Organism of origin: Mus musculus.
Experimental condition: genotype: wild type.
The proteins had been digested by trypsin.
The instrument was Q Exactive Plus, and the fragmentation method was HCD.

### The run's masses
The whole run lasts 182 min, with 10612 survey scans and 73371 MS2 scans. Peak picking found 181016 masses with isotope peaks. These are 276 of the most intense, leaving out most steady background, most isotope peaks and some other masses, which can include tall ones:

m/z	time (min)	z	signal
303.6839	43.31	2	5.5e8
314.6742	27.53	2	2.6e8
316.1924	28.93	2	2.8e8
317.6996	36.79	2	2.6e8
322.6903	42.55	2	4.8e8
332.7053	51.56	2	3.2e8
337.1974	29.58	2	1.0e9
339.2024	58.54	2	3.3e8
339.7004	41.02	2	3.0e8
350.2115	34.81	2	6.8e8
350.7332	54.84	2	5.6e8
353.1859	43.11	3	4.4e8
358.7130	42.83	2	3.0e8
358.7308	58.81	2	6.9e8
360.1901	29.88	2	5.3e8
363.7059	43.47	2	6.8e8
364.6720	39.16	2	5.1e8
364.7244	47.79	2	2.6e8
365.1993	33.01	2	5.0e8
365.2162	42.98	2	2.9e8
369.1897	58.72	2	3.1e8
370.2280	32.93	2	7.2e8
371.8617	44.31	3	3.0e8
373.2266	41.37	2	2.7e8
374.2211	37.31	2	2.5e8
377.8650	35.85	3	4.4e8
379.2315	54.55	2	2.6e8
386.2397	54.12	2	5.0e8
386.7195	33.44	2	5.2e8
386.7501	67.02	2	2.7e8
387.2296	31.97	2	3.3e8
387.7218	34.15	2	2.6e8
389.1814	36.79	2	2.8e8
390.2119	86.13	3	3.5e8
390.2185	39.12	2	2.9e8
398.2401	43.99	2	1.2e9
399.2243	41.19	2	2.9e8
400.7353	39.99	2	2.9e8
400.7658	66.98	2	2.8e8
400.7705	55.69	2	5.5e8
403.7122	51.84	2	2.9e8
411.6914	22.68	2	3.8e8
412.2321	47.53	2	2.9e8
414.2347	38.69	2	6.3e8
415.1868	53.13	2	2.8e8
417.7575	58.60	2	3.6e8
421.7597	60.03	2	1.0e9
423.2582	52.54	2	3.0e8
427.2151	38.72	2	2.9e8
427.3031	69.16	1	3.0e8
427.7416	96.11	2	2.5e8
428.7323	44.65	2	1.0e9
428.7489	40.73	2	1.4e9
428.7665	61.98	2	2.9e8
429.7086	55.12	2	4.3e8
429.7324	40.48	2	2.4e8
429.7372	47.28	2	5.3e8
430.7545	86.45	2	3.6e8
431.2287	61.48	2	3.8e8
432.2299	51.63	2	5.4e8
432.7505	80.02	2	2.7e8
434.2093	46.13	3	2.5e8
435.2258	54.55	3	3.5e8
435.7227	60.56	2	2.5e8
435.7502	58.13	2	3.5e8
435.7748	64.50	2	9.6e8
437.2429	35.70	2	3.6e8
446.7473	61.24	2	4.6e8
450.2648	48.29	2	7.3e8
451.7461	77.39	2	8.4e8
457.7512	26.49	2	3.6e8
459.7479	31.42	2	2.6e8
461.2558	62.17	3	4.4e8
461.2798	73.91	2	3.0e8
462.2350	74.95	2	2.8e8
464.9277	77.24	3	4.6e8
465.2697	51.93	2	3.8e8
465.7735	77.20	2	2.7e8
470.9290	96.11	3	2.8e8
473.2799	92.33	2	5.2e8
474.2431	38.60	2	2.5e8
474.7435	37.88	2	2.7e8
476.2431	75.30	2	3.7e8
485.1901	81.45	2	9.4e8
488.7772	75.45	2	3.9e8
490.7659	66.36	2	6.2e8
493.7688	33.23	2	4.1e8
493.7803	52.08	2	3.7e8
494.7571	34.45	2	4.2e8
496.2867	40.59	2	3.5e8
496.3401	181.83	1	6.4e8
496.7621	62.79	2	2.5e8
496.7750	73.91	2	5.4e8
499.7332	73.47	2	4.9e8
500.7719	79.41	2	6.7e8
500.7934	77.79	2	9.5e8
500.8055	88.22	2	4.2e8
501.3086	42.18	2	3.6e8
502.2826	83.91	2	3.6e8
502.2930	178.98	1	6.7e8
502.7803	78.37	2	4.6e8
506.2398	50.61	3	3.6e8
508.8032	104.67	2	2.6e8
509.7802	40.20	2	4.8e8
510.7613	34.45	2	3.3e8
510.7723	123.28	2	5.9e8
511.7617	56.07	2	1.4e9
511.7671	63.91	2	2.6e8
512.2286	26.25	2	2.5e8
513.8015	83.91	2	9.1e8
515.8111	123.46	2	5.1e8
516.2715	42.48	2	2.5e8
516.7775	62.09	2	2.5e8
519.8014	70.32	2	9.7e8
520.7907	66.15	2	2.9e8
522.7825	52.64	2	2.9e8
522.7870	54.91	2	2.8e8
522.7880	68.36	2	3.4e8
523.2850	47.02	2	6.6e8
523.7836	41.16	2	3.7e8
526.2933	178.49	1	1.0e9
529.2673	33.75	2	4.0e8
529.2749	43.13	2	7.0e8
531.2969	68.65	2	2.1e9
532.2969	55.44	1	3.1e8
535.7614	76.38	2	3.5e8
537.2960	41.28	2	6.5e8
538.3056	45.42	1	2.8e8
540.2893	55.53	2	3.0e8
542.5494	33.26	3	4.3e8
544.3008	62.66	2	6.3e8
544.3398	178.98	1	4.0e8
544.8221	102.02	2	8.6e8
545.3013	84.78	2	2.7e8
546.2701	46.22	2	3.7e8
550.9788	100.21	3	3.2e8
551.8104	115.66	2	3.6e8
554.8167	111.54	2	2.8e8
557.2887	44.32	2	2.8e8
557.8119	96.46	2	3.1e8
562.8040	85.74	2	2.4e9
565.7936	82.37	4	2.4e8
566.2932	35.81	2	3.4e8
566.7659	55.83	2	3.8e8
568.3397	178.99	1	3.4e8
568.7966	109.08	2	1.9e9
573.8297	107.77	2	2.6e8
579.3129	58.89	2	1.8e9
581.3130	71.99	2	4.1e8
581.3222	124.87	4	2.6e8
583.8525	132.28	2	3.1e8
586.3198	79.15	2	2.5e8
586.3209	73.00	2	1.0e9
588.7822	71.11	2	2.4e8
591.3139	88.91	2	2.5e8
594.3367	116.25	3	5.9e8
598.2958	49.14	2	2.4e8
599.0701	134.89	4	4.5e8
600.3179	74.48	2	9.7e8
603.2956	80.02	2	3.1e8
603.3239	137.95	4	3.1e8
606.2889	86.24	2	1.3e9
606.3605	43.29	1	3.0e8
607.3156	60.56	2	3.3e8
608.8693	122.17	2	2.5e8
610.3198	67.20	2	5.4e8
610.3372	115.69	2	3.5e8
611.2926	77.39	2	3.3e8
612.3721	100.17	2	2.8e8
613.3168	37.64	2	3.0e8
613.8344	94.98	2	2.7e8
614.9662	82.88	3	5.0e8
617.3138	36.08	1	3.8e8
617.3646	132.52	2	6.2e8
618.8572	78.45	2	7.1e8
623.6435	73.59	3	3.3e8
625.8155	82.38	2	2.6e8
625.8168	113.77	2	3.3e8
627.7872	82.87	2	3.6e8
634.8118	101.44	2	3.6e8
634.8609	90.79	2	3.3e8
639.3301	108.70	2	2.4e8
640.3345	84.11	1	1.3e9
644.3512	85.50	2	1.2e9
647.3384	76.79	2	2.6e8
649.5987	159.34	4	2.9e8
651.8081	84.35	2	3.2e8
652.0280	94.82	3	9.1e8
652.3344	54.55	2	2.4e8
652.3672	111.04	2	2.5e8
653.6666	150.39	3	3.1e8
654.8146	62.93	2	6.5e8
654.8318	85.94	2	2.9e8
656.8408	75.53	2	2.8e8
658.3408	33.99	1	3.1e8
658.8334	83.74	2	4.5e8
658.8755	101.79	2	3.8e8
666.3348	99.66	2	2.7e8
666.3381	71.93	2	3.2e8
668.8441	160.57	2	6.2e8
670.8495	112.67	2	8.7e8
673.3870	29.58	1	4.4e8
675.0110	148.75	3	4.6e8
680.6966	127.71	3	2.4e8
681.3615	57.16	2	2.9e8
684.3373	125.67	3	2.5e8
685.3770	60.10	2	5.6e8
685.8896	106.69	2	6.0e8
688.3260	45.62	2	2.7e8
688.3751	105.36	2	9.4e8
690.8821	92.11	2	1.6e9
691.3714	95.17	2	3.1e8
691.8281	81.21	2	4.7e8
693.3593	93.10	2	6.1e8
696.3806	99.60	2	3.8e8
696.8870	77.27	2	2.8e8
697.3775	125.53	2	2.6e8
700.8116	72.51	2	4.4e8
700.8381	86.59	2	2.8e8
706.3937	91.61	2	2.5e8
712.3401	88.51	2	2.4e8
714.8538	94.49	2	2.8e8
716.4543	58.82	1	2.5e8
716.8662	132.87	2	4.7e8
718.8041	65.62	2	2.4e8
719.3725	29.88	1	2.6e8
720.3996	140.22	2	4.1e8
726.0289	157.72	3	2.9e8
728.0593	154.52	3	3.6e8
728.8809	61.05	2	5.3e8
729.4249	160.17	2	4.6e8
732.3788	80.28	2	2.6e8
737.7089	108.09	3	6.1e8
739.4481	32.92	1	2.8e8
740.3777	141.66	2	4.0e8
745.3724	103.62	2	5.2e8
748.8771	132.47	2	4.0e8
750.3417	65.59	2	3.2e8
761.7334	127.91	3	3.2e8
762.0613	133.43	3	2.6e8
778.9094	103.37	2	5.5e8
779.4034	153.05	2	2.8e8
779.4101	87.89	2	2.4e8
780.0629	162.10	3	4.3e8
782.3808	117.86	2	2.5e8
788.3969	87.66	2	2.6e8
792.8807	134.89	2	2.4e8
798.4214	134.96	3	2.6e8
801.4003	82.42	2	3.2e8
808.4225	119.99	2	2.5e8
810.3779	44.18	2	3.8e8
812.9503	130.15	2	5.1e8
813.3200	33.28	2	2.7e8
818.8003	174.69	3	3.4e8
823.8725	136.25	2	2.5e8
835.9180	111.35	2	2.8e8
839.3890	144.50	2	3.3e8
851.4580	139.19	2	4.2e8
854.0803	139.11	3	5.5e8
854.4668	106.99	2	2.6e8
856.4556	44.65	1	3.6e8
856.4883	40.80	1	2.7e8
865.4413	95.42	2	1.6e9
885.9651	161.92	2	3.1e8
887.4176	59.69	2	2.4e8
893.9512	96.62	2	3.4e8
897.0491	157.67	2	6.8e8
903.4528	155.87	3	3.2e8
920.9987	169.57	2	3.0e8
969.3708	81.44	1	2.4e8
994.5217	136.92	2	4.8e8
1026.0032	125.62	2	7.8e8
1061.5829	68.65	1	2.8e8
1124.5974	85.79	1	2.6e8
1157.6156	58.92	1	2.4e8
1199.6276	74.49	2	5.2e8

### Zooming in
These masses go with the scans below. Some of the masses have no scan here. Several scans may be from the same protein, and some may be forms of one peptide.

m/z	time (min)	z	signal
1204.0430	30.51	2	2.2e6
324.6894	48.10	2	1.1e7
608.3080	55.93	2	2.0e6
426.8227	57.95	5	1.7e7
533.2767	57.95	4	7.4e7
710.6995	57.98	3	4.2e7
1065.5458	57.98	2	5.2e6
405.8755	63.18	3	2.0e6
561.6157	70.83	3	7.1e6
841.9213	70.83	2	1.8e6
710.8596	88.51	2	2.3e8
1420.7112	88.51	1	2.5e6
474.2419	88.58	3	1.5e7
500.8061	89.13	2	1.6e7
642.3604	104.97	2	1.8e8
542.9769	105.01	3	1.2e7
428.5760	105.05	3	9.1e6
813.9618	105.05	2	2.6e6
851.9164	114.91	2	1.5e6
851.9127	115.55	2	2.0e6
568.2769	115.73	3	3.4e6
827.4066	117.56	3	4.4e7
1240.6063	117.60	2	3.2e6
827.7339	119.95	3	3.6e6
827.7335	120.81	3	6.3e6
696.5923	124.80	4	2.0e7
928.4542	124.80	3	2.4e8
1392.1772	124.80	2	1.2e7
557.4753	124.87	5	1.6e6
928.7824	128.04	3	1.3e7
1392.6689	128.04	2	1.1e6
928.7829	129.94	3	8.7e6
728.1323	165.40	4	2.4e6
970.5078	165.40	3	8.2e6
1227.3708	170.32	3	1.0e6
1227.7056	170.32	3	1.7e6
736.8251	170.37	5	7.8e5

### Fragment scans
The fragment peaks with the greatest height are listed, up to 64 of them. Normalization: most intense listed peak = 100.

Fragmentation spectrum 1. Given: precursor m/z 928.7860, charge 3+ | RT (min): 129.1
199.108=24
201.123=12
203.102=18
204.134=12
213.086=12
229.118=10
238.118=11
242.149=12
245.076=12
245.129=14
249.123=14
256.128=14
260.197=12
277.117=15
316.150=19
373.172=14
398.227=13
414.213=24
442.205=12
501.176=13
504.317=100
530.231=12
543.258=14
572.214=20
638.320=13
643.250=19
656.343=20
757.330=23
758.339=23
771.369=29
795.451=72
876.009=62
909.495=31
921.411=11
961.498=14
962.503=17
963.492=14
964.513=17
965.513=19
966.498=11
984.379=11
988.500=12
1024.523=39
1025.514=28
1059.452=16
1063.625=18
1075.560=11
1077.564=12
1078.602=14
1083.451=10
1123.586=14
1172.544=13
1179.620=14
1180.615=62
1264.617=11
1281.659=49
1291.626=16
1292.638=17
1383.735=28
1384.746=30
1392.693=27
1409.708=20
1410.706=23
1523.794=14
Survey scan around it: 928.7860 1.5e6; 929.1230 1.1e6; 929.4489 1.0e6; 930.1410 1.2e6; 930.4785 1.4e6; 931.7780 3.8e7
Peak identities:
y_2: 260.197
y_3++: 204.134
y_4: 504.317
y_7: 795.451
y_7++: 398.227
y_8: 909.495
y_9: 1024.523
y_10: 1123.586
y_11: 1180.615
y_12: 1281.659
y_13: 1409.708
b_2: 203.102
y_12-NH3: 1264.617
y_13-NH3: 1392.693
int(PTG-H2O): 238.118
int(PTG): 256.128
int(TGVD): 373.172
int(PTGW): 442.205
int(PTGWT): 543.258
int(PTGWTL): 656.343
y_13 iso1: 1410.706
Ranked matches: {"TTPTGWTLDQC[Carbamidomethyl]IQTGVDNPGHPFIK isolated at M+1": "weak", "TTPTGWTLDQC[Carbamidomethyl]IQ[Deamidated]TGVDNPGHPFIK": "very weak", "TTPTGWTLDQ[Deamidated]C[Carbamidomethyl]IQTGVDNPGHPFIK": "very weak"}
Protein: Creatine kinase U-type, mitochondrial (Ckmt1, P30275)

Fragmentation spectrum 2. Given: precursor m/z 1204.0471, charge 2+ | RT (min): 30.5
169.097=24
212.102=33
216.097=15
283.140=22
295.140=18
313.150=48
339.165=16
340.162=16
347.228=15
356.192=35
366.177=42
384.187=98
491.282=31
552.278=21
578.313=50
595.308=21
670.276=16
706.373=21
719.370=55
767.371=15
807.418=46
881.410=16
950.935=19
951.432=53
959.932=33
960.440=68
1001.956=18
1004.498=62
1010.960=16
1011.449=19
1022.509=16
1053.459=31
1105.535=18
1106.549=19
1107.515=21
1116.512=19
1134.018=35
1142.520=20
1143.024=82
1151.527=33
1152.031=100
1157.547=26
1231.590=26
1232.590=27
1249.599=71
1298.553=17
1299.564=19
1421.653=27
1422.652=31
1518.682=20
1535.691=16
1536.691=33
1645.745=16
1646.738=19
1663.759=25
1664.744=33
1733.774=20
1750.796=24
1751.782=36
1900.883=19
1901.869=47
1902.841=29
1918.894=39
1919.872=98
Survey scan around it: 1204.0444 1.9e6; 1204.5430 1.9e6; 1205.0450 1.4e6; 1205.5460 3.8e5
Peak identities: no assignments
Ranked matches: no confident match

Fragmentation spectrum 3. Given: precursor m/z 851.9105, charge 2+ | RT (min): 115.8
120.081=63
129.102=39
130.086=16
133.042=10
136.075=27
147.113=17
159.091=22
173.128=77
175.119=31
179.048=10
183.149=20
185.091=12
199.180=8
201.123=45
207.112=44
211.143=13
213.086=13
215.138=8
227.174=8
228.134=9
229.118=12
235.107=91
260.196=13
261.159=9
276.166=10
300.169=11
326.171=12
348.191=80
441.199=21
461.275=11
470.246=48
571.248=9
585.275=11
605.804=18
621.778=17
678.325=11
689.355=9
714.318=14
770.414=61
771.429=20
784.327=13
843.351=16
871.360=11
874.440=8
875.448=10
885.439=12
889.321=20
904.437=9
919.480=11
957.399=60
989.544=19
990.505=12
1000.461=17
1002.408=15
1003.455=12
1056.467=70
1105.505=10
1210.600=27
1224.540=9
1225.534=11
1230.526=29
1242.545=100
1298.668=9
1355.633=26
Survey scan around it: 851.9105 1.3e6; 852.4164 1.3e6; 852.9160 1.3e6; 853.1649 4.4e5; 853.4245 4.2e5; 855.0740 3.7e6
Peak identities:
y_1: 175.119
y_2: 276.166
y_3: 470.246
y_4: 585.275
y_5: 714.318
y_6: 843.351
y_7: 957.399
y_8: 1056.467
y_9: 1242.545
y_9++: 621.778
y_10: 1355.633
y_10++: 678.325
b_2: 235.107
b_3: 348.191
b_4: 461.275
y_9-H2O: 1224.540
a_2: 207.112
int(LI-CO): 199.180
int(LI): 227.174
int(FL): 261.159
int(IW): 300.169
imm F: 120.081
imm W: 159.091
y_9-H2O iso1: 1225.534
Ranked matches: {"SFLIWVNEEDH[Carbamidomethyl]TR": "strong"}
Protein: Creatine kinase U-type, mitochondrial (Ckmt1, P30275)

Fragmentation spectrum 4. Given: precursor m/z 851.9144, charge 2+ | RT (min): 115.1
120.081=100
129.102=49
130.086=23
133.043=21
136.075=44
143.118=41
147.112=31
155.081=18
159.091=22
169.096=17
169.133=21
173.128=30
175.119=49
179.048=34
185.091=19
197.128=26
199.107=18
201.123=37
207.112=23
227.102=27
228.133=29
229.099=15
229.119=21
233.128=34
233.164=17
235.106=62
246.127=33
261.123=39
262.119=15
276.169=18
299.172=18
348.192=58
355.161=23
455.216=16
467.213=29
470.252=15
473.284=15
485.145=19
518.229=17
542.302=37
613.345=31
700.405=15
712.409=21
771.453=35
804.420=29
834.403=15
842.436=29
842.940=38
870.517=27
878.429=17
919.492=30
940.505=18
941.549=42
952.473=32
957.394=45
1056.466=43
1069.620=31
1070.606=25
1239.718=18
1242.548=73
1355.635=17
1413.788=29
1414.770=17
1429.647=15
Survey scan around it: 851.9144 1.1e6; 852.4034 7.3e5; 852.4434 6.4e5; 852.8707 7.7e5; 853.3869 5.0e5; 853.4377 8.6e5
Same precursor as scan 3. Recurring here: scan 3's b_3, y_1, y_2, y_3, y_7, y_8, y_9 and y_10.
Peak identities:
y_1: 175.119
y_2: 276.169
y_3: 470.252
y_7: 957.394
y_8: 1056.466
y_9: 1242.548
y_10: 1355.635
b_2: 235.106
b_3: 348.192
a_2: 207.112
imm F: 120.081
imm W: 159.091
Ranked matches: {"SFLIWVNEEDH[Carbamidomethyl]TR": "moderate"}
Protein: Creatine kinase U-type, mitochondrial (Ckmt1, P30275), if the peptide is right

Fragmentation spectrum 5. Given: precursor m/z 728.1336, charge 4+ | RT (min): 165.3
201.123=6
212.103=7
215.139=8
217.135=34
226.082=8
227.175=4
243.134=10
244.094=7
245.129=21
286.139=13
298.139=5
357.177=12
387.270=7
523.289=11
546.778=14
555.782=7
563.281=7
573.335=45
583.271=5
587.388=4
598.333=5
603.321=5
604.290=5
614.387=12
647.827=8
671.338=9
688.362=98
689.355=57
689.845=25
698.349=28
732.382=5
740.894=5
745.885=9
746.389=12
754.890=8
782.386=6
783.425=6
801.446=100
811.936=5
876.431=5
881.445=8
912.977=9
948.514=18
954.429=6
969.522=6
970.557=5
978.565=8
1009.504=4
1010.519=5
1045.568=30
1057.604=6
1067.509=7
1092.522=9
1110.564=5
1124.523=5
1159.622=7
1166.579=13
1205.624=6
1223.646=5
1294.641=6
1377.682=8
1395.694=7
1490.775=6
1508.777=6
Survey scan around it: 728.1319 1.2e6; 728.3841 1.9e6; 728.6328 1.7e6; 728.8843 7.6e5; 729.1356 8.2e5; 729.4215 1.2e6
Peak identities:
y_3: 387.270
y_5: 573.335
y_6: 688.362
y_7: 801.446
y_8: 948.514
y_9: 1045.568
y_9++: 523.289
b_3: 286.139
b_6: 583.271
b_9: 954.429
b_10: 1067.509
b_11: 1166.579
b_12: 1294.641
b_12++: 647.827
b_13: 1395.694
b_13++: 698.349
b_14: 1508.777
b_14++: 754.890
y_6-NH3: 671.338
b_13-H2O: 1377.682
b_14-H2O: 1490.775
b_14-H2O++: 745.885
int(NP): 212.103
int(TI): 215.139
int(PF-CO): 217.135
int(EN-H2O): 226.082
int(II): 227.175
int(IE): 243.134
int(EN): 244.094
int(PF): 245.129
int(PAE): 298.139
int(IEN): 357.177
b_14-H2O++ iso1: 746.389
Ranked matches: {"LGDPAEYAHLVQTIIENPFLN[Deamidated]GEVIR": "very strong"}
Protein: 3-hydroxyacyl-CoA dehydrogenase type-2 (Hsd17b10, O08756)

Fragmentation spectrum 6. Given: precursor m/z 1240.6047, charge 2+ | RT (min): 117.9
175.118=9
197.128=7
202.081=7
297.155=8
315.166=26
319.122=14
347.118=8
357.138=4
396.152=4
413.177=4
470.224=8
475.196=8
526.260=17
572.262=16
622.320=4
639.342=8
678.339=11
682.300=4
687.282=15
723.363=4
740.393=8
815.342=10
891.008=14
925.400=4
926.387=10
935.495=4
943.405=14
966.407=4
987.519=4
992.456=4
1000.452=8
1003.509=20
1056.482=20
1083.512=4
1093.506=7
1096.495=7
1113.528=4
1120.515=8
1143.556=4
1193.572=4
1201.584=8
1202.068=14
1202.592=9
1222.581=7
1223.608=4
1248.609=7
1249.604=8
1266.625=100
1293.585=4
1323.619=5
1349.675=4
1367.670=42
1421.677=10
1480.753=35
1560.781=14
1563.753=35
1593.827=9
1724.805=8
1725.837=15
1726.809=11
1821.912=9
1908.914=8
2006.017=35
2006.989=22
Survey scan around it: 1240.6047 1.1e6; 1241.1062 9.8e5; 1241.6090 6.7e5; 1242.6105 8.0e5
Peak identities:
y_4: 572.262
y_5: 687.282
y_6: 815.342
y_7: 943.405
y_8: 1056.482
y_10: 1266.625
y_11: 1367.670
y_12: 1480.753
y_13: 1593.827
y_16: 1821.912
y_18: 2006.017
y_18++: 1003.509
y_19++: 1083.512
b_2: 202.081
b_3: 315.166
b_4: 475.196
b_10: 1000.452
b_11: 1113.528
b_18: 1908.914
y_7-H2O: 925.400
y_7-NH3: 926.387
y_10-H2O: 1248.609
y_10-NH3: 1249.604
y_11-H2O: 1349.675
b_3-H2O: 297.155
b_11-NH3: 1096.495
int(PSGGN): 413.177
int(PSGGNI): 526.260
Ranked matches: {"NSLC[Carbamidomethyl]PSGGNILTPLLQQDC[Carbamidomethyl]HQK": "very strong"}
Protein: CD81 antigen (Cd81, P35762)

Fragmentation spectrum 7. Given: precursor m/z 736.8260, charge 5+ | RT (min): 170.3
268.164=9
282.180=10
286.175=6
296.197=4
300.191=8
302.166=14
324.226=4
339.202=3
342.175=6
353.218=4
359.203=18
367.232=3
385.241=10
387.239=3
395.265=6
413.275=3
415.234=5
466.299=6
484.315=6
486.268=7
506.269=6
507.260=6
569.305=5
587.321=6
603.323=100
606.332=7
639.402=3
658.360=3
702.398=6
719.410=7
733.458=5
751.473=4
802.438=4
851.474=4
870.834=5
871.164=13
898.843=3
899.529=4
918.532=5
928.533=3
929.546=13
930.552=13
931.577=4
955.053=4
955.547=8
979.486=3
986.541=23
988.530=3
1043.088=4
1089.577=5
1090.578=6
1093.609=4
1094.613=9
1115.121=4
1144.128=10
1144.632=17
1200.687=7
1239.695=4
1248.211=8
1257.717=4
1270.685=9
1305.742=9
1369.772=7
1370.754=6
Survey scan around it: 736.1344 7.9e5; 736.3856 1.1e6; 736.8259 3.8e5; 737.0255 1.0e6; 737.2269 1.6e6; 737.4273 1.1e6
Peak identities:
y_3: 359.203
y_4: 506.269
y_5: 603.323
y_5++: 302.166
y_6: 702.398
y_9: 988.530
y_17++: 986.541
y_18++: 1043.088
y_19++: 1093.609
y_20++: 1144.128
y_21++: 1200.687
y_23++: 1305.742
y_23+++: 870.834
b_3: 300.191
b_4: 413.275
b_5: 484.315
b_8: 751.473
y_3-NH3: 342.175
y_22-H2O++: 1248.211
b_3-H2O: 282.180
b_4-H2O: 395.265
b_5-H2O: 466.299
b_8-H2O: 733.458
int(PGL): 268.164
int(TIA): 286.175
int(PLL): 324.226
int(IAPG): 339.202
int(VTIA): 385.241
int(PGLF): 415.234
int(PGLFA): 486.268
int(PGLFAT): 587.321
y_23+++ iso1: 871.164
y_20++ iso1: 1144.632
Ranked matches: {"VVTIAPGLFATPLLTTLPEKVRNFLASQVPFPSR": "strong"}
Protein: 3-hydroxyacyl-CoA dehydrogenase type-2 (Hsd17b10, O08756)
Probably mixed in: YASILMGISNGVGTLSGMVC[Carbamidomethyl]PLIVGAMTK/4 at m/z 735.88, with y_5 507.260, y_6 606.332, y_7 719.410, y_9 929.546, y_10 1089.577

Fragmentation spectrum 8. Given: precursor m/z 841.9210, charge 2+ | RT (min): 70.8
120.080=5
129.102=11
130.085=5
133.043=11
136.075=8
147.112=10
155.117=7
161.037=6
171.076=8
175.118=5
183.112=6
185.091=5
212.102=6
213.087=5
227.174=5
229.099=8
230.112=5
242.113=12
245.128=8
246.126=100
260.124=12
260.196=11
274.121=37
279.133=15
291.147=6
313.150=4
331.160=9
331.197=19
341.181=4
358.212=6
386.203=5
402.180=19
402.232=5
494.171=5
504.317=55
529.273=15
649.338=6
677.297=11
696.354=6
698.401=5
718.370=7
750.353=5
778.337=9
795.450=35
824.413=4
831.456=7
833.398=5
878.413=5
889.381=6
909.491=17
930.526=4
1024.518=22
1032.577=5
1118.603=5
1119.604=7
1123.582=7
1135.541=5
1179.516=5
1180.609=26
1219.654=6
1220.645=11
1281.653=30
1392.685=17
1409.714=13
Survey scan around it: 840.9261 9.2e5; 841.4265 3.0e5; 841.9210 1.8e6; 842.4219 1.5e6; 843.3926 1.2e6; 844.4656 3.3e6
Peak identities:
y_1: 147.112
y_2: 260.196
y_4: 504.317
y_6: 698.401
y_7: 795.450
y_8: 909.491
y_9: 1024.518
y_10: 1123.582
y_11: 1180.609
y_12: 1281.653
y_13: 1409.714
b_2: 274.121
b_3: 402.180
b_11: 1179.516
y_1-H2O: 129.102
y_1-NH3: 130.085
y_13-NH3: 1392.685
y_13-H2O++: 696.354
a_1: 133.043
a_2: 246.126
precursor-NH3++: 833.398
int(NP): 212.102
int(QT): 230.112
int(PF): 245.128
int(PFI): 358.212
int(QTGV): 386.203
imm F: 120.080
Ranked matches: {"C[Carbamidomethyl]IQTGVDNPGHPFIK": "very strong"}
Protein: Creatine kinase U-type, mitochondrial (Ckmt1, P30275) (or a close relative)

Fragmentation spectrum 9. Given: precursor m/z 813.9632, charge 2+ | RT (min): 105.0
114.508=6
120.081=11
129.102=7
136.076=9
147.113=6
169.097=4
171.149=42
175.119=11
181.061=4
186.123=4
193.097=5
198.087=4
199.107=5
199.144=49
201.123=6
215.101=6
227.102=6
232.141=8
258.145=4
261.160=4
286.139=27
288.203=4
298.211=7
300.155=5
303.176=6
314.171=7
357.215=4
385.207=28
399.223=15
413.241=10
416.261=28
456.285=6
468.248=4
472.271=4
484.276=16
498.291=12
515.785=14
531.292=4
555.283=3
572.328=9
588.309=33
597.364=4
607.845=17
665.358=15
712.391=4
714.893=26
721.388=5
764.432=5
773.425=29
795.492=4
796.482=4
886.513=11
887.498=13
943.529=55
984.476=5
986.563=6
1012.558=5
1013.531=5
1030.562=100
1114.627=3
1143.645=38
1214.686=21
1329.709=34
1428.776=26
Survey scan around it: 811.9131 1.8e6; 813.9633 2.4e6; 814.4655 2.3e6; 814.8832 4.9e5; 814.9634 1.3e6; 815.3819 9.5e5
Peak identities:
y_1: 175.119
y_2: 232.141
y_3: 303.176
y_4: 416.261
y_5: 531.292
y_6: 588.309
y_7: 773.425
y_8: 886.513
y_9: 943.529
y_9++: 472.271
y_10: 1030.562
y_10++: 515.785
y_11: 1143.645
y_11++: 572.328
y_12: 1214.686
y_12++: 607.845
y_13: 1329.709
y_13++: 665.358
y_14: 1428.776
y_14++: 714.893
y_15++: 764.432
b_2: 199.144
b_3: 298.211
b_4: 413.241
b_5: 484.276
b_6: 597.364
y_10-H2O: 1012.558
y_10-NH3: 1013.531
a_2: 171.149
int(LS): 201.123
int(VD): 215.101
int(LSG): 258.145
int(VDA): 286.139
int(DAL): 300.155
int(VVD): 314.171
int(VVDA): 385.207
int(VDAL): 399.223
Ranked matches: {"VVVDALSGLK[Carbamidomethyl]GDLAGR": "strong"}
Protein: Creatine kinase U-type, mitochondrial (Ckmt1, P30275)

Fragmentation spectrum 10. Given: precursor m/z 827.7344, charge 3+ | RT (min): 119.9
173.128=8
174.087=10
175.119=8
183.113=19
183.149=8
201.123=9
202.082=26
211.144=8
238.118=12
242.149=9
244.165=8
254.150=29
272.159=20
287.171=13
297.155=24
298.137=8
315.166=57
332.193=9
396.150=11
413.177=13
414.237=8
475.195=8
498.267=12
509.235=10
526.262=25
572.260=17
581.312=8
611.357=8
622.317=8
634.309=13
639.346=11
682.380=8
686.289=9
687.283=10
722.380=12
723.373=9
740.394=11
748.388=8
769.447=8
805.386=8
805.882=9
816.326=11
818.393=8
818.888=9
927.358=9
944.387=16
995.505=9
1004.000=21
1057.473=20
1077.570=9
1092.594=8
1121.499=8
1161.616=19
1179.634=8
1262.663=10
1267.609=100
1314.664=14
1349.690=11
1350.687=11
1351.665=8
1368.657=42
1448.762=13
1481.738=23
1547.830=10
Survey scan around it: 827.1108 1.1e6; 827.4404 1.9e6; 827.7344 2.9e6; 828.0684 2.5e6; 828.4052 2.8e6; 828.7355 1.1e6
Relative to scan 6, this peptide measures about 0.99 Da heavier. The peaks in common include scan 6's b_2, b_3, b_4 and y_5. Moved by the same mass: scan 6's y_6 to 816.326, y_7 to 944.387, y_8 to 1057.473, y_10 to 1267.609, y_11 to 1368.657.
Peak identities:
y_5: 687.283
y_6: 816.326
y_7: 944.387
y_8: 1057.473
y_10: 1267.609
y_10++: 634.309
y_11: 1368.657
y_12: 1481.738
y_18++: 1004.000
b_2: 202.082
b_3: 315.166
b_4: 475.195
y_7-NH3: 927.358
b_3-H2O: 297.155
b_3-NH3: 298.137
a_2: 174.087
a_3: 287.171
int(SL-CO): 173.128
int(SL-H2O): 183.113
int(PL-CO): 183.149
int(SL): 201.123
int(PL): 211.144
int(LQ): 242.149
int(PSGGN): 413.177
int(PSGGNI): 526.262
Ranked matches: {"NSLC[Carbamidomethyl]PSGGNILTPLLQQ[Deamidated]DC[Carbamidomethyl]HQK": "strong"}
Protein: CD81 antigen (Cd81, P35762)

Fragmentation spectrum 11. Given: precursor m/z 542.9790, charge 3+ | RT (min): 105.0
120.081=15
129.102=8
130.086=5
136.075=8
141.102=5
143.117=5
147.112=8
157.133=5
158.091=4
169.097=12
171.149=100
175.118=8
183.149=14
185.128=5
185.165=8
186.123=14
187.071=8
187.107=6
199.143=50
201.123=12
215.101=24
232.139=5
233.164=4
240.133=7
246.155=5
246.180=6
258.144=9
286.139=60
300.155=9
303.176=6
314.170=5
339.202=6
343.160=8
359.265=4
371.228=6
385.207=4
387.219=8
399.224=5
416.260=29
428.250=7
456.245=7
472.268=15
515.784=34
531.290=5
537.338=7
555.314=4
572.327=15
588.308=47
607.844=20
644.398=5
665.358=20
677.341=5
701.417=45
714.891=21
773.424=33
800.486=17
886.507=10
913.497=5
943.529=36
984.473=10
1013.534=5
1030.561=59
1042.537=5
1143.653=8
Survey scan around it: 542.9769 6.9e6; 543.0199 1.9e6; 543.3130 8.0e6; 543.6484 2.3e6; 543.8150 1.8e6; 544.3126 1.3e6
The same neutral mass as scan 9, in a different charge state and at about the same time. Shared peaks include that scan's y_9++, y_10, y_10++, y_11, y_11++, y_12++, y_13++ and y_14++.
Peak identities:
y_1: 175.118
y_2: 232.139
y_3: 303.176
y_4: 416.260
y_5: 531.290
y_6: 588.308
y_7: 773.424
y_7++: 387.219
y_8: 886.507
y_9: 943.529
y_9++: 472.268
y_10: 1030.561
y_10++: 515.784
y_11: 1143.653
y_11++: 572.327
y_12++: 607.844
y_13++: 665.358
y_14++: 714.891
b_2: 199.143
y_1-NH3: 158.091
y_10-NH3: 1013.534
a_2: 171.149
int(AL-CO): 157.133
int(AL): 185.128
int(DA): 187.071
int(VD-CO): 187.107
int(LS): 201.123
int(VD): 215.101
int(LSG-H2O): 240.133
int(LSG): 258.144
int(VDA): 286.139
int(DAL): 300.155
int(VVD): 314.170
int(LSGL): 371.228
int(VVDA): 385.207
int(VDAL): 399.224
Ranked matches: {"VVVDALSGLK[Carbamidomethyl]GDLAGR": "strong"}
Protein: Creatine kinase U-type, mitochondrial (Ckmt1, P30275)

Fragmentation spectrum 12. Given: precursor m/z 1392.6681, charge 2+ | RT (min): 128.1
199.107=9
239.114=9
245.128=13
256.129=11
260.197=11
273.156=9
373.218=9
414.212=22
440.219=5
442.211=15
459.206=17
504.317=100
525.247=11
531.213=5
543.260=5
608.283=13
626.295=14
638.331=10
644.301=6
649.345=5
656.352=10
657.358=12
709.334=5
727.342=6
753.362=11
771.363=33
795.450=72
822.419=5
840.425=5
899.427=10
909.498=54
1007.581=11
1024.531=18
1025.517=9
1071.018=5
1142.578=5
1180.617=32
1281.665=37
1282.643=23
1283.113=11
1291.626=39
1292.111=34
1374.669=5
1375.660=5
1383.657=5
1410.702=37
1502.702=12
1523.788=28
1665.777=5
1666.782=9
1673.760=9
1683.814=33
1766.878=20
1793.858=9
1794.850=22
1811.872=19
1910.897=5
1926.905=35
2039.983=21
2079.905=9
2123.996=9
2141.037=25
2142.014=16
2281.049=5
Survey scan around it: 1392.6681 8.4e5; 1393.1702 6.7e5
Compared with scan 8, the neutral mass is about 1101.49 Da heavier. Recurring here: scan 8's y_2, y_4, y_7, y_8, y_9, y_11 and y_12. Shifted by that mass: that scan's b_11 to 2281.049 (b_21 here).
Peak identities:
y_2: 260.197
y_4: 504.317
y_7: 795.450
y_8: 909.498
y_9: 1024.531
y_11: 1180.617
y_12: 1281.665
y_13: 1410.702
y_14: 1523.788
y_15: 1683.814
y_16: 1811.872
y_17: 1926.905
y_18: 2039.983
y_19: 2141.037
y_19++: 1071.018
y_23++: 1291.626
b_6: 644.301
b_21: 2281.049
y_15-NH3: 1666.782
y_16-H2O: 1793.858
y_16-NH3: 1794.850
y_19-NH3: 2123.996
y_23-NH3++: 1283.113
b_5-H2O: 440.219
b_6-H2O: 626.295
b_7-H2O: 727.342
b_8-H2O: 840.425
precursor-H2O++: 1383.657
int(TP): 199.107
int(PF): 245.128
int(PTG): 256.129
int(PTGW): 442.211
int(PTGWT): 543.260
int(PGHPFI): 649.345
Ranked matches: {"TTPTGWTLDQC[Carbamidomethyl]IQ[Deamidated]TGVDNPGHPFIK": "strong"}
Protein: Creatine kinase U-type, mitochondrial (Ckmt1, P30275)

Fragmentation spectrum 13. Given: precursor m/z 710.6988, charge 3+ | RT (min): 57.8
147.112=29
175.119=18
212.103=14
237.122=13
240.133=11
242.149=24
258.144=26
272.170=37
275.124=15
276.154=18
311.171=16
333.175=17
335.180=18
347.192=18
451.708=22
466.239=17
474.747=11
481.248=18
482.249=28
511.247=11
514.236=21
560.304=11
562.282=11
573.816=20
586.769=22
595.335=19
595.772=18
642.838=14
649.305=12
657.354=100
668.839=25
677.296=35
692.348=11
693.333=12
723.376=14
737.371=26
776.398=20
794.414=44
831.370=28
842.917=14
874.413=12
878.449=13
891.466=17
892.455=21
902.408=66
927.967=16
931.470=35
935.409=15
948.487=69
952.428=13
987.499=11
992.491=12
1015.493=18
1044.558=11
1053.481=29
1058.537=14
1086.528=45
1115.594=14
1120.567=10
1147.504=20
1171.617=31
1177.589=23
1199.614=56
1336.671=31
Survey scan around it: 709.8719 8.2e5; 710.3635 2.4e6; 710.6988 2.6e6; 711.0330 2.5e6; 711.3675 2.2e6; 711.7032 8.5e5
Peak identities:
y_1: 147.112
y_2: 276.154
y_3: 347.192
y_5: 560.304
y_6: 657.354
y_7: 794.414
y_8: 931.470
y_8++: 466.239
y_9: 1044.558
y_10: 1115.594
y_18++: 987.499
b_4: 514.236
b_5: 677.296
b_7: 831.370
b_8: 902.408
b_8++: 451.708
b_9: 1015.493
b_10: 1086.528
b_11: 1199.614
b_12: 1336.671
b_12++: 668.839
b_13++: 737.371
b_15++: 842.917
b_16++: 892.455
b_17++: 927.967
b_18++: 992.491
y_2-H2O: 258.144
y_7-H2O: 776.398
a_5: 649.305
a_8: 874.413
a_10: 1058.537
a_11: 1171.617
int(PN): 212.103
int(GAI): 242.149
int(HH): 275.124
int(PNV): 311.171
int(PNVAE): 511.247
Ranked matches: {"RDQNYPGAIAIHHPNVAEK": "very strong"}
Protein: Protease 1 (P15636, Achromobacter lyticus), a common contaminant

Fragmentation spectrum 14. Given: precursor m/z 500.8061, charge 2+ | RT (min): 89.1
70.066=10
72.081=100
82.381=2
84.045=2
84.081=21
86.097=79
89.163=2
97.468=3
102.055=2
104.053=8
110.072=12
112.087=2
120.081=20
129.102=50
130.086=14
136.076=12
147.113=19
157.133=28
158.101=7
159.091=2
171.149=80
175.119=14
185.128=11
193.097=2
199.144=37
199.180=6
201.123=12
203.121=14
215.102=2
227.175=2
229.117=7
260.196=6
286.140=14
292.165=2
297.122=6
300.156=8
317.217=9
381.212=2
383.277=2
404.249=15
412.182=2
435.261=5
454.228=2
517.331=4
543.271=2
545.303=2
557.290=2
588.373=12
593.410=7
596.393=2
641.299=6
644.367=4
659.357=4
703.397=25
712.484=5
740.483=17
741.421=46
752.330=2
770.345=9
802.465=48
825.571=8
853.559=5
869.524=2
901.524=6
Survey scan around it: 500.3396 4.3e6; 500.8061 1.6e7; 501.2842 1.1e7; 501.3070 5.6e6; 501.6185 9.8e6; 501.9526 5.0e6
Relative to scan 9, the neutral mass is about 626.31 Da lighter. Shared peaks include scan 9's b_2. Moved by the same mass: that scan's y_7 to 147.113 (y_1 here), y_8 to 260.196 (y_2 here), y_9 to 317.217 (y_3 here), y_10 to 404.249 (y_4 here), y_11 to 517.331 (y_5 here).
Peak identities:
y_1: 147.113
y_2: 260.196
y_3: 317.217
y_4: 404.249
y_5: 517.331
y_6: 588.373
y_7: 703.397
y_8: 802.465
b_2: 199.144
y_1-H2O: 129.102
y_1-NH3: 130.086
a_2: 171.149
int(AL-CO): 157.133
int(AL): 185.128
int(LS): 201.123
int(VD): 215.102
int(VDA): 286.140
int(DAL): 300.156
imm V: 72.081
imm K-NH3: 84.081
imm L/I: 86.097
Ranked matches: {"VVVDALSGLK": "very strong"}
Protein: Creatine kinase U-type, mitochondrial (Ckmt1, P30275)

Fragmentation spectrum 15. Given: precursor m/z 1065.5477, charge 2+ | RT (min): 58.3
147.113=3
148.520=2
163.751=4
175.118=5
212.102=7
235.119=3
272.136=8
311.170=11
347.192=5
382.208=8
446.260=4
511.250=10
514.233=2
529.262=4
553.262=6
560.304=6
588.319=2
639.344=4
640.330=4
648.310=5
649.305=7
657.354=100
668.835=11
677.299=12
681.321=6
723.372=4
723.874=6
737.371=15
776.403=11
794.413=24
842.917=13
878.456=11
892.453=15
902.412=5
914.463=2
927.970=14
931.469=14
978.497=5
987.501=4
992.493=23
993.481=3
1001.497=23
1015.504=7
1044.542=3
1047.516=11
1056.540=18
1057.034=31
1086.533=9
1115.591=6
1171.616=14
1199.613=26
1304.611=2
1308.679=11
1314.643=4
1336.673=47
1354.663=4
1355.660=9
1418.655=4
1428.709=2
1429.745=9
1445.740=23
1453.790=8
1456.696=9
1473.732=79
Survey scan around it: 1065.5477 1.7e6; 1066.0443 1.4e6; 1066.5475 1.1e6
The same neutral mass as scan 13, at another charge. Recurring here: that scan's y_1, y_3, y_5, y_6, y_7, y_8, y_10 and y_18++.
Peak identities:
y_1: 147.113
y_3: 347.192
y_4: 446.260
y_5: 560.304
y_6: 657.354
y_7: 794.413
y_8: 931.469
y_10: 1115.591
y_14: 1453.790
y_18++: 987.501
b_2: 272.136
b_4: 514.233
b_5: 677.299
b_8: 902.412
b_10: 1086.533
b_11: 1199.613
b_12: 1336.673
b_12++: 668.835
b_13: 1473.732
b_13++: 737.371
b_15++: 842.917
b_16++: 892.453
b_17++: 927.970
b_18++: 992.493
y_6-H2O: 639.344
y_6-NH3: 640.330
y_7-H2O: 776.403
y_18-H2O++: 978.497
b_13-NH3: 1456.696
a_5: 649.305
a_11: 1171.616
a_12: 1308.679
a_13: 1445.740
precursor-H2O++: 1056.540
precursor-NH3++: 1057.034
int(PN): 212.102
int(HP): 235.119
int(PNV): 311.170
int(PNVA): 382.208
int(PNVAE): 511.250
Ranked matches: {"RDQNYPGAIAIHHPNVAEK": "very strong"}
Protein: Protease 1 (P15636, Achromobacter lyticus), a common contaminant

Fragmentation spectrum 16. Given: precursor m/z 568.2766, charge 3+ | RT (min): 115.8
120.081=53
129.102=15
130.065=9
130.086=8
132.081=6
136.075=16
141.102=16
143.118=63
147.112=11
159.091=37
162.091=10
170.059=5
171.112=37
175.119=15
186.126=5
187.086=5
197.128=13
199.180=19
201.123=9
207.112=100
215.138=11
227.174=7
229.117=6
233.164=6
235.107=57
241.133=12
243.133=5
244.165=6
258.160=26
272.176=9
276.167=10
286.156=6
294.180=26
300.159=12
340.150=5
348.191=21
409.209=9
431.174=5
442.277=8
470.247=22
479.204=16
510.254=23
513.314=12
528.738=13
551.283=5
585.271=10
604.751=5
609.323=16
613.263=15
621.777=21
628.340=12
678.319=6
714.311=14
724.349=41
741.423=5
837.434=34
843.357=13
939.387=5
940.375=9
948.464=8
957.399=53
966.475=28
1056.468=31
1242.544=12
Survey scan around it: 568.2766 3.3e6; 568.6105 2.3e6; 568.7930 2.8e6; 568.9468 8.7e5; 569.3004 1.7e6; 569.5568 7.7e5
Same neutral mass as scan 3, at another charge and at about the same time. Shared peaks include that scan's y_4, y_5, y_6, y_7, y_8, y_9, y_9++ and y_10++.
Peak identities:
y_1: 175.119
y_2: 276.167
y_3: 470.247
y_4: 585.271
y_5: 714.311
y_6: 843.357
y_7: 957.399
y_7++: 479.204
y_8: 1056.468
y_8++: 528.738
y_9: 1242.544
y_9++: 621.777
y_10++: 678.319
b_2: 235.107
b_3: 348.191
y_7-H2O: 939.387
y_7-NH3: 940.375
y_9-NH3++: 613.263
a_2: 207.112
int(LI-CO): 199.180
int(LI): 227.174
int(WV-CO): 258.160
int(WV): 286.156
imm F: 120.081
imm W: 159.091
Ranked matches: {"SFLIWVNEEDH[Carbamidomethyl]TR": "strong"}
Protein: Creatine kinase U-type, mitochondrial (Ckmt1, P30275)

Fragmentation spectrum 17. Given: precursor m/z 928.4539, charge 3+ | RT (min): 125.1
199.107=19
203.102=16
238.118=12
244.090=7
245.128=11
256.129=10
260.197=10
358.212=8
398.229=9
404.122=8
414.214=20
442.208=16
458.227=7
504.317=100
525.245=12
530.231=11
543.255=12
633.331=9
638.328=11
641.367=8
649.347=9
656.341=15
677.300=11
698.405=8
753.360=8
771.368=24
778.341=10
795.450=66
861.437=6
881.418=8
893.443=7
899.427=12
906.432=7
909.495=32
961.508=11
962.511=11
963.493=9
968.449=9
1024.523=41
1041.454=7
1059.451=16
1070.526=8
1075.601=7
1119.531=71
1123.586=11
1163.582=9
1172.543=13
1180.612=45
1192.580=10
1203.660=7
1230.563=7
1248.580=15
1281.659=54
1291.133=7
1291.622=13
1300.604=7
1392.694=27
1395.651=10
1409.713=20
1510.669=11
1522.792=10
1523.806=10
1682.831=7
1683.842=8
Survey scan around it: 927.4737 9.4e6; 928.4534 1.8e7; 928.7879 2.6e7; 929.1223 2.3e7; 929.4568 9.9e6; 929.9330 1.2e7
Against scan 12, this peptide measures about 0.98 Da lighter. Shared peaks include that scan's y_2, y_4, y_7, y_8, y_9, y_11 and y_12. Shifted by that mass, divided by the ion's charge: scan 12's y_13 to 1409.713, y_14 to 1522.792, y_15 to 1682.831, y_19++ to 1070.526, y_23++ to 1291.133.
Peak identities:
y_2: 260.197
y_4: 504.317
y_6: 698.405
y_7: 795.450
y_7++: 398.229
y_8: 909.495
y_9: 1024.523
y_10: 1123.586
y_11: 1180.612
y_12: 1281.659
y_13: 1409.713
y_14: 1522.792
y_15: 1682.831
y_19++: 1070.526
y_20++: 1163.582
y_23++: 1291.133
b_2: 203.102
b_5: 458.227
y_13-NH3: 1392.694
int(TP): 199.107
int(PTG-H2O): 238.118
int(PF): 245.128
int(PTG): 256.129
int(PFI): 358.212
int(DQC[Carbamidomethyl]): 404.122
int(PTGW): 442.208
int(PTGWT): 543.255
int(PGHPFI): 649.347
int(PTGWTL): 656.341
y_14 iso1: 1523.806
y_15 iso1: 1683.842
Ranked matches: {"TTPTGWTLDQC[Carbamidomethyl]IQTGVDNPGHPFIK": "very strong"}
Protein: Creatine kinase U-type, mitochondrial (Ckmt1, P30275)

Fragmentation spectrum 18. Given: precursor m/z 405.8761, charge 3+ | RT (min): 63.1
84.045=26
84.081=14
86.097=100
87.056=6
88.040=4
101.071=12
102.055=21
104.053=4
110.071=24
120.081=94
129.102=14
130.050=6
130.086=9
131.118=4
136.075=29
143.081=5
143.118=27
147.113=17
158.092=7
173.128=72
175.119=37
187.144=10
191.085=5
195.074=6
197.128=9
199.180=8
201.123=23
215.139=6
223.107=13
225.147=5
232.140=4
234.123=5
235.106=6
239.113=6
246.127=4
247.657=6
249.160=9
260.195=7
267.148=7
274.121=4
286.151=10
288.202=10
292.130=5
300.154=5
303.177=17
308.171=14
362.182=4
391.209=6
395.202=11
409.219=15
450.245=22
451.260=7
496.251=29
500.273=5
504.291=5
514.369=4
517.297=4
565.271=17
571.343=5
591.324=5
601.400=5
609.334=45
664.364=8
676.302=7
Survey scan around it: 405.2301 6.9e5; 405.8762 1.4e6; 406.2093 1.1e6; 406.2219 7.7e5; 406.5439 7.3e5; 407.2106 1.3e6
Peak identities:
y_1: 175.119
y_2: 303.177
y_3: 450.245
y_4: 565.271
b_2: 308.171
b_3: 409.219
y_1-NH3: 158.092
y_2-NH3: 286.151
y_5-H2O: 676.302
b_3-H2O: 391.209
b_4-H2O: 504.291
a_1: 143.118
int(TL-CO): 187.144
int(TL-H2O): 197.128
int(TL): 215.139
int(HT): 239.113
imm E-H2O: 84.045
imm L/I: 86.097
imm D: 88.040
imm Q: 101.071
imm E: 102.055
imm H: 110.071
imm F: 120.081
Ranked matches: {"[Carbamidomethyl]-IHTLEDFQR": "weak", "IH[Carbamidomethyl]TLEDFQR": "very weak"}
Too few site-determining ions to place the modification firmly.
Protein: 3-hydroxyacyl-CoA dehydrogenase type-2 (Hsd17b10, O08756), if the peptide is right

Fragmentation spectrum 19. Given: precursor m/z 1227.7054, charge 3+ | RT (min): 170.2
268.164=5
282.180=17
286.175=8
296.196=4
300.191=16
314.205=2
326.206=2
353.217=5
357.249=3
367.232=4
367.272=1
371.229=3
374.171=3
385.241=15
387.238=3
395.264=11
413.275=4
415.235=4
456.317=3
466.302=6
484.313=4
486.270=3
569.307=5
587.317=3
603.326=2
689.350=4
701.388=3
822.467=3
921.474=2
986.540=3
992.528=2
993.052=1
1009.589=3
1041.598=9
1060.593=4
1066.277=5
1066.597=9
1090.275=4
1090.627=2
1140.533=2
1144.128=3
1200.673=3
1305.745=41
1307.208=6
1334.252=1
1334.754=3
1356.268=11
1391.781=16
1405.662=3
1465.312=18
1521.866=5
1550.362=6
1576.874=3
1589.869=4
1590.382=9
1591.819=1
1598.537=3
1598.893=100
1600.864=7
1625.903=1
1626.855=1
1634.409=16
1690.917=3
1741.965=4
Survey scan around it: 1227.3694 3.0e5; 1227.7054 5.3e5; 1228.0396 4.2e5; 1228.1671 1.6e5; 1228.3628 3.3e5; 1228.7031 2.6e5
Peak identities:
y_5: 603.326
y_17++: 986.540
y_20++: 1144.128
y_21++: 1200.673
y_23++: 1305.745
y_24++: 1356.268
y_25++: 1391.781
y_26++: 1465.312
y_27++: 1521.866
y_28++: 1550.362
y_29++: 1598.893
y_30++: 1634.409
b_3: 300.191
b_4: 413.275
b_5: 484.313
y_14-NH3: 1600.864
y_29-H2O++: 1589.869
y_29-NH3++: 1590.382
y_30-NH3++: 1625.903
b_3-H2O: 282.180
b_4-H2O: 395.264
b_5-H2O: 466.302
a_5: 456.317
int(PGL): 268.164
int(TIA): 286.175
int(VTI-H2O): 296.196
int(VTI): 314.205
int(VTIA): 385.241
int(PGLF): 415.235
int(PGLFA): 486.270
int(PGLFAT): 587.317
Ranked matches: {"VVTIAPGLFATPLLTTLPEKVRNFLASQVPFPSR isolated at M+1": "strong"}
Protein: 3-hydroxyacyl-CoA dehydrogenase type-2 (Hsd17b10, O08756)

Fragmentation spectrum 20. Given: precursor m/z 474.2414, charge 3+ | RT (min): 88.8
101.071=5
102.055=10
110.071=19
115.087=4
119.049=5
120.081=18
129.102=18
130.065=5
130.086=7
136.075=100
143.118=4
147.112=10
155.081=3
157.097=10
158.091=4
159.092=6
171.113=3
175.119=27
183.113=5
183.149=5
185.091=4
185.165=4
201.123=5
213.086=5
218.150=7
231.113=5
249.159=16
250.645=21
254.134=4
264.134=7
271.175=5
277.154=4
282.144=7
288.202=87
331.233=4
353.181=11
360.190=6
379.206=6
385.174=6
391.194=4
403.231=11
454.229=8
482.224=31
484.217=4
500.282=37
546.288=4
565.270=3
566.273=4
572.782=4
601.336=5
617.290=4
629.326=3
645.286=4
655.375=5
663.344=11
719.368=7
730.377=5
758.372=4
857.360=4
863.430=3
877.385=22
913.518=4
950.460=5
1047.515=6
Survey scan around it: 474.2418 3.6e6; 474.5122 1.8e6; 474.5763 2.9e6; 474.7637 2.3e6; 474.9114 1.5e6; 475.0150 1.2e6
Peak identities:
y_1: 175.119
y_2: 288.202
y_3: 403.231
y_4: 500.282
y_4++: 250.645
y_5: 663.344
y_7: 863.430
y_8: 950.460
y_9: 1047.515
y_10++: 572.782
b_2: 277.154
b_6: 629.326
b_7: 758.372
y_1-NH3: 158.091
y_2-NH3: 271.175
a_2: 249.159
a_6: 601.336
a_7: 730.377
int(PS-CO): 157.097
int(PS): 185.091
int(PD): 213.086
int(PPS-H2O): 264.134
int(PPS): 282.144
int(PPSA): 353.181
int(PSAE): 385.174
int(PPSAE): 482.224
int(PPSAEY): 645.286
imm E: 102.055
imm Y: 136.075
Ranked matches: {"LYPPSAEYPDLR": "very strong"}
Protein: Creatine kinase U-type, mitochondrial (Ckmt1, P30275)

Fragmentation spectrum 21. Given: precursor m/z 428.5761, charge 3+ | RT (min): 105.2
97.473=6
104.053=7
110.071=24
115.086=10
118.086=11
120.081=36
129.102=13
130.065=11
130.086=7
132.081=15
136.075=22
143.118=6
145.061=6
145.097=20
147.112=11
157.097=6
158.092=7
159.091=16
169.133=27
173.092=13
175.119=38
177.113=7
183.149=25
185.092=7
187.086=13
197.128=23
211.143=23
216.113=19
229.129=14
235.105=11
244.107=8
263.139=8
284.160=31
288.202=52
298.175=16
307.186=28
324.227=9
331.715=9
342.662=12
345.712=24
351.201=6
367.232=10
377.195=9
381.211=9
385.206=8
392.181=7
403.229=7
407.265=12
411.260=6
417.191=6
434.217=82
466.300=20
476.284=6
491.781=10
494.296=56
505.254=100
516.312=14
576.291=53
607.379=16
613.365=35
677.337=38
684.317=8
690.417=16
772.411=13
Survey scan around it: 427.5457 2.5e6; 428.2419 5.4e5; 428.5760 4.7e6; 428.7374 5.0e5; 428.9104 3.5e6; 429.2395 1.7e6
Peak identities:
y_1: 175.119
y_3: 377.195
y_4: 434.217
y_5: 505.254
y_6: 576.291
y_7: 677.337
b_2: 197.128
b_3: 284.160
b_4: 381.211
b_5: 494.296
b_6: 607.379
y_1-NH3: 158.092
y_2-NH3: 229.129
y_4-NH3: 417.191
y_8-H2O: 772.411
y_10-H2O++: 491.781
b_5-H2O: 476.284
b_7-H2O: 690.417
a_2: 169.133
a_5: 466.300
int(TA-CO): 145.097
int(SP-CO): 157.097
int(TA): 173.092
int(PL-CO): 183.149
int(SP): 185.092
int(PL): 211.143
int(SPL): 298.175
int(PLL): 324.227
int(SPLL): 411.260
imm M: 104.053
Ranked matches: {"PVSPLLTAAGMAR": "very strong"}
Protein: Creatine kinase U-type, mitochondrial (Ckmt1, P30275)

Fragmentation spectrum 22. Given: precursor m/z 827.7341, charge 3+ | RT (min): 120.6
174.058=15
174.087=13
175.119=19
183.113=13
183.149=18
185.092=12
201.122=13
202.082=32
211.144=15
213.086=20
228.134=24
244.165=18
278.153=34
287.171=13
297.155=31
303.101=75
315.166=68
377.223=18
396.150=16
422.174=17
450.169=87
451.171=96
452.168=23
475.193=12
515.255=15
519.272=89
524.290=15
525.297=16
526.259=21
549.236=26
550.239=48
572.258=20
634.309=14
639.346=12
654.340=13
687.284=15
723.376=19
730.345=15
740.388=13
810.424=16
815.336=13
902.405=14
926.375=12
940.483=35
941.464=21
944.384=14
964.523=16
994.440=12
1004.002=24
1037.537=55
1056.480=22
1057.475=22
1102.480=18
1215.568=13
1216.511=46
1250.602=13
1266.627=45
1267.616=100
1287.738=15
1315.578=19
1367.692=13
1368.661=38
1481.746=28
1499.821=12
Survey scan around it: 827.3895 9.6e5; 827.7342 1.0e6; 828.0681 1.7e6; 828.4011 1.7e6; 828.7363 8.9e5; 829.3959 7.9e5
Same precursor as scan 10. A modification may sit on another residue here, which would move the fragments between the two sites. Recurring here: that scan's y_5, y_7, y_8, y_10, y_10++, y_11, y_12 and y_18++.
Peak identities:
y_5: 687.284
y_6: 815.336
y_7: 944.384
y_8: 1057.475
y_10: 1267.616
y_10++: 634.309
y_11: 1368.661
y_12: 1481.746
y_18++: 1004.002
b_2: 202.082
b_3: 315.166
b_4: 475.193
b_5: 572.258
y_7-H2O: 926.375
y_10-NH3: 1250.602
b_3-H2O: 297.155
a_2: 174.087
a_3: 287.171
int(PSGGNI): 526.259
Ranked matches: {"NSLC[Carbamidomethyl]PSGGNILTPLLQ[Deamidated]QDC[Carbamidomethyl]HQK": "strong", "NSLC[Carbamidomethyl]PSGGNILTPLLQQ[Deamidated]DC[Carbamidomethyl]HQK": "very weak"}
Too few site-determining ions to place the modification firmly.
Protein: CD81 antigen (Cd81, P35762)

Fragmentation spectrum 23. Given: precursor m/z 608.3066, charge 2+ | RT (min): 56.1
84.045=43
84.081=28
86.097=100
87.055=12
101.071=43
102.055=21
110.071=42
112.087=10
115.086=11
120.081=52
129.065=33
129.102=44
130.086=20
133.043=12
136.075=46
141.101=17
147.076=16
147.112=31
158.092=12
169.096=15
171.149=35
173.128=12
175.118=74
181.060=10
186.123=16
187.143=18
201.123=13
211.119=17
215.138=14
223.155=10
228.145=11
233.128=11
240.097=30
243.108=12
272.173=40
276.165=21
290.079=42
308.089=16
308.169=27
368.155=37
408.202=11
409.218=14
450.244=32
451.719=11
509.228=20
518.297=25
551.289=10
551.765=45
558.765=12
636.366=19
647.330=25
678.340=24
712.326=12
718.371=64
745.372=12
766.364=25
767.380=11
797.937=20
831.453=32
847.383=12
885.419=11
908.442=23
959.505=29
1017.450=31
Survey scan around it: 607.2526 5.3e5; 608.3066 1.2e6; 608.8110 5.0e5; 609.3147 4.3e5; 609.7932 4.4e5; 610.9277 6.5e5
Peak identities: no assignments
Ranked matches: unidentified

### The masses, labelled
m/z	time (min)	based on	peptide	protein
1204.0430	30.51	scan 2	no label	-
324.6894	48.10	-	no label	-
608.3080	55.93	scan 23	no label	-
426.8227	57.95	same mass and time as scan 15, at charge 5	RDQNYPGAIAIHHPNVAEK	Protease 1 (P15636) of Achromobacter lyticus, a contaminant
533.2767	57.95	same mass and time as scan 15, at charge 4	RDQNYPGAIAIHHPNVAEK	Protease 1 (P15636) of Achromobacter lyticus, a contaminant
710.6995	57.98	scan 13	RDQNYPGAIAIHHPNVAEK	Protease 1 (P15636) of Achromobacter lyticus, a contaminant
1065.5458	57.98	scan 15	RDQNYPGAIAIHHPNVAEK	Protease 1 (P15636) of Achromobacter lyticus, a contaminant
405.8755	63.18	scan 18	[Carbamidomethyl]-IHTLEDFQR (uncertain)	Hsd17b10, if the peptide is right
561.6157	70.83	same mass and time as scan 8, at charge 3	C[Carbamidomethyl]IQTGVDNPGHPFIK	Ckmt1 (or a close relative)
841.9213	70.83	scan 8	C[Carbamidomethyl]IQTGVDNPGHPFIK	Ckmt1 (or a close relative)
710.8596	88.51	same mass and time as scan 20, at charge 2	LYPPSAEYPDLR	Ckmt1
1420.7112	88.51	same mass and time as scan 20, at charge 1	LYPPSAEYPDLR	Ckmt1
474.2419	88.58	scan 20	LYPPSAEYPDLR	Ckmt1
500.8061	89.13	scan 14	VVVDALSGLK	Ckmt1
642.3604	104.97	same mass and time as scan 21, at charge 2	PVSPLLTAAGMAR	Ckmt1
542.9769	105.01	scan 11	VVVDALSGLK[Carbamidomethyl]GDLAGR	Ckmt1
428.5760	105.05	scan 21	PVSPLLTAAGMAR	Ckmt1
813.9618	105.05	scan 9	VVVDALSGLK[Carbamidomethyl]GDLAGR	Ckmt1
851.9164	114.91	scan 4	SFLIWVNEEDH[Carbamidomethyl]TR (uncertain)	Ckmt1, if the peptide is right
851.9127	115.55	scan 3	SFLIWVNEEDH[Carbamidomethyl]TR	Ckmt1
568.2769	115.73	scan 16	SFLIWVNEEDH[Carbamidomethyl]TR	Ckmt1
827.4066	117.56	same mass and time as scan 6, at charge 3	NSLC[Carbamidomethyl]PSGGNILTPLLQQDC[Carbamidomethyl]HQK	Cd81
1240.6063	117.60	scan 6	NSLC[Carbamidomethyl]PSGGNILTPLLQQDC[Carbamidomethyl]HQK	Cd81
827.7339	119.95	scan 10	NSLC[Carbamidomethyl]PSGGNILTPLLQQ[Deamidated]DC[Carbamidomethyl]HQK	Cd81
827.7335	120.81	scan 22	NSLC[Carbamidomethyl]PSGGNILTPLLQ[Deamidated]QDC[Carbamidomethyl]HQK (site uncertain)	Cd81
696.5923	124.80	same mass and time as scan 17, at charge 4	TTPTGWTLDQC[Carbamidomethyl]IQTGVDNPGHPFIK	Ckmt1
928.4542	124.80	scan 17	TTPTGWTLDQC[Carbamidomethyl]IQTGVDNPGHPFIK	Ckmt1
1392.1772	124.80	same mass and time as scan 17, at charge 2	TTPTGWTLDQC[Carbamidomethyl]IQTGVDNPGHPFIK	Ckmt1
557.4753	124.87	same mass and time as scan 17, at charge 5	TTPTGWTLDQC[Carbamidomethyl]IQTGVDNPGHPFIK	Ckmt1
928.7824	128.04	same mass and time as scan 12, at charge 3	TTPTGWTLDQC[Carbamidomethyl]IQ[Deamidated]TGVDNPGHPFIK	Ckmt1
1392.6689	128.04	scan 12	TTPTGWTLDQC[Carbamidomethyl]IQ[Deamidated]TGVDNPGHPFIK	Ckmt1
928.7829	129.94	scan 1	TTPTGWTLDQC[Carbamidomethyl]IQTGVDNPGHPFIK isolated at M+1 (modification uncertain)	Ckmt1
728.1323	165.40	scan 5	LGDPAEYAHLVQTIIENPFLN[Deamidated]GEVIR	Hsd17b10
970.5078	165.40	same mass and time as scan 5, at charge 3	LGDPAEYAHLVQTIIENPFLN[Deamidated]GEVIR	Hsd17b10
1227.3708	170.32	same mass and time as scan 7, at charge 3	VVTIAPGLFATPLLTTLPEKVRNFLASQVPFPSR	Hsd17b10
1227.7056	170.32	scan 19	VVTIAPGLFATPLLTTLPEKVRNFLASQVPFPSR isolated at M+1	Hsd17b10
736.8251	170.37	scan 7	VVTIAPGLFATPLLTTLPEKVRNFLASQVPFPSR	Hsd17b10

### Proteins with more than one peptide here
- Scans 1, 3, 8, 9, 11, 12, 14, 16, 17, 20 and 21: 7 peptides of Creatine kinase U-type, mitochondrial (Ckmt1, P30275). These scans cover residues 47-58, 80-104, 191-206, 231-243 and 258-270 of its 418 residues. 1 of the peptides could also come from a close relative. Scan 4 may belong here too.
- Scans 5, 7 and 19: 2 peptides of 3-hydroxyacyl-CoA dehydrogenase type-2 (Hsd17b10, O08756). These scans cover residues 193-252 of its 261 residues. Scan 18 may belong here too.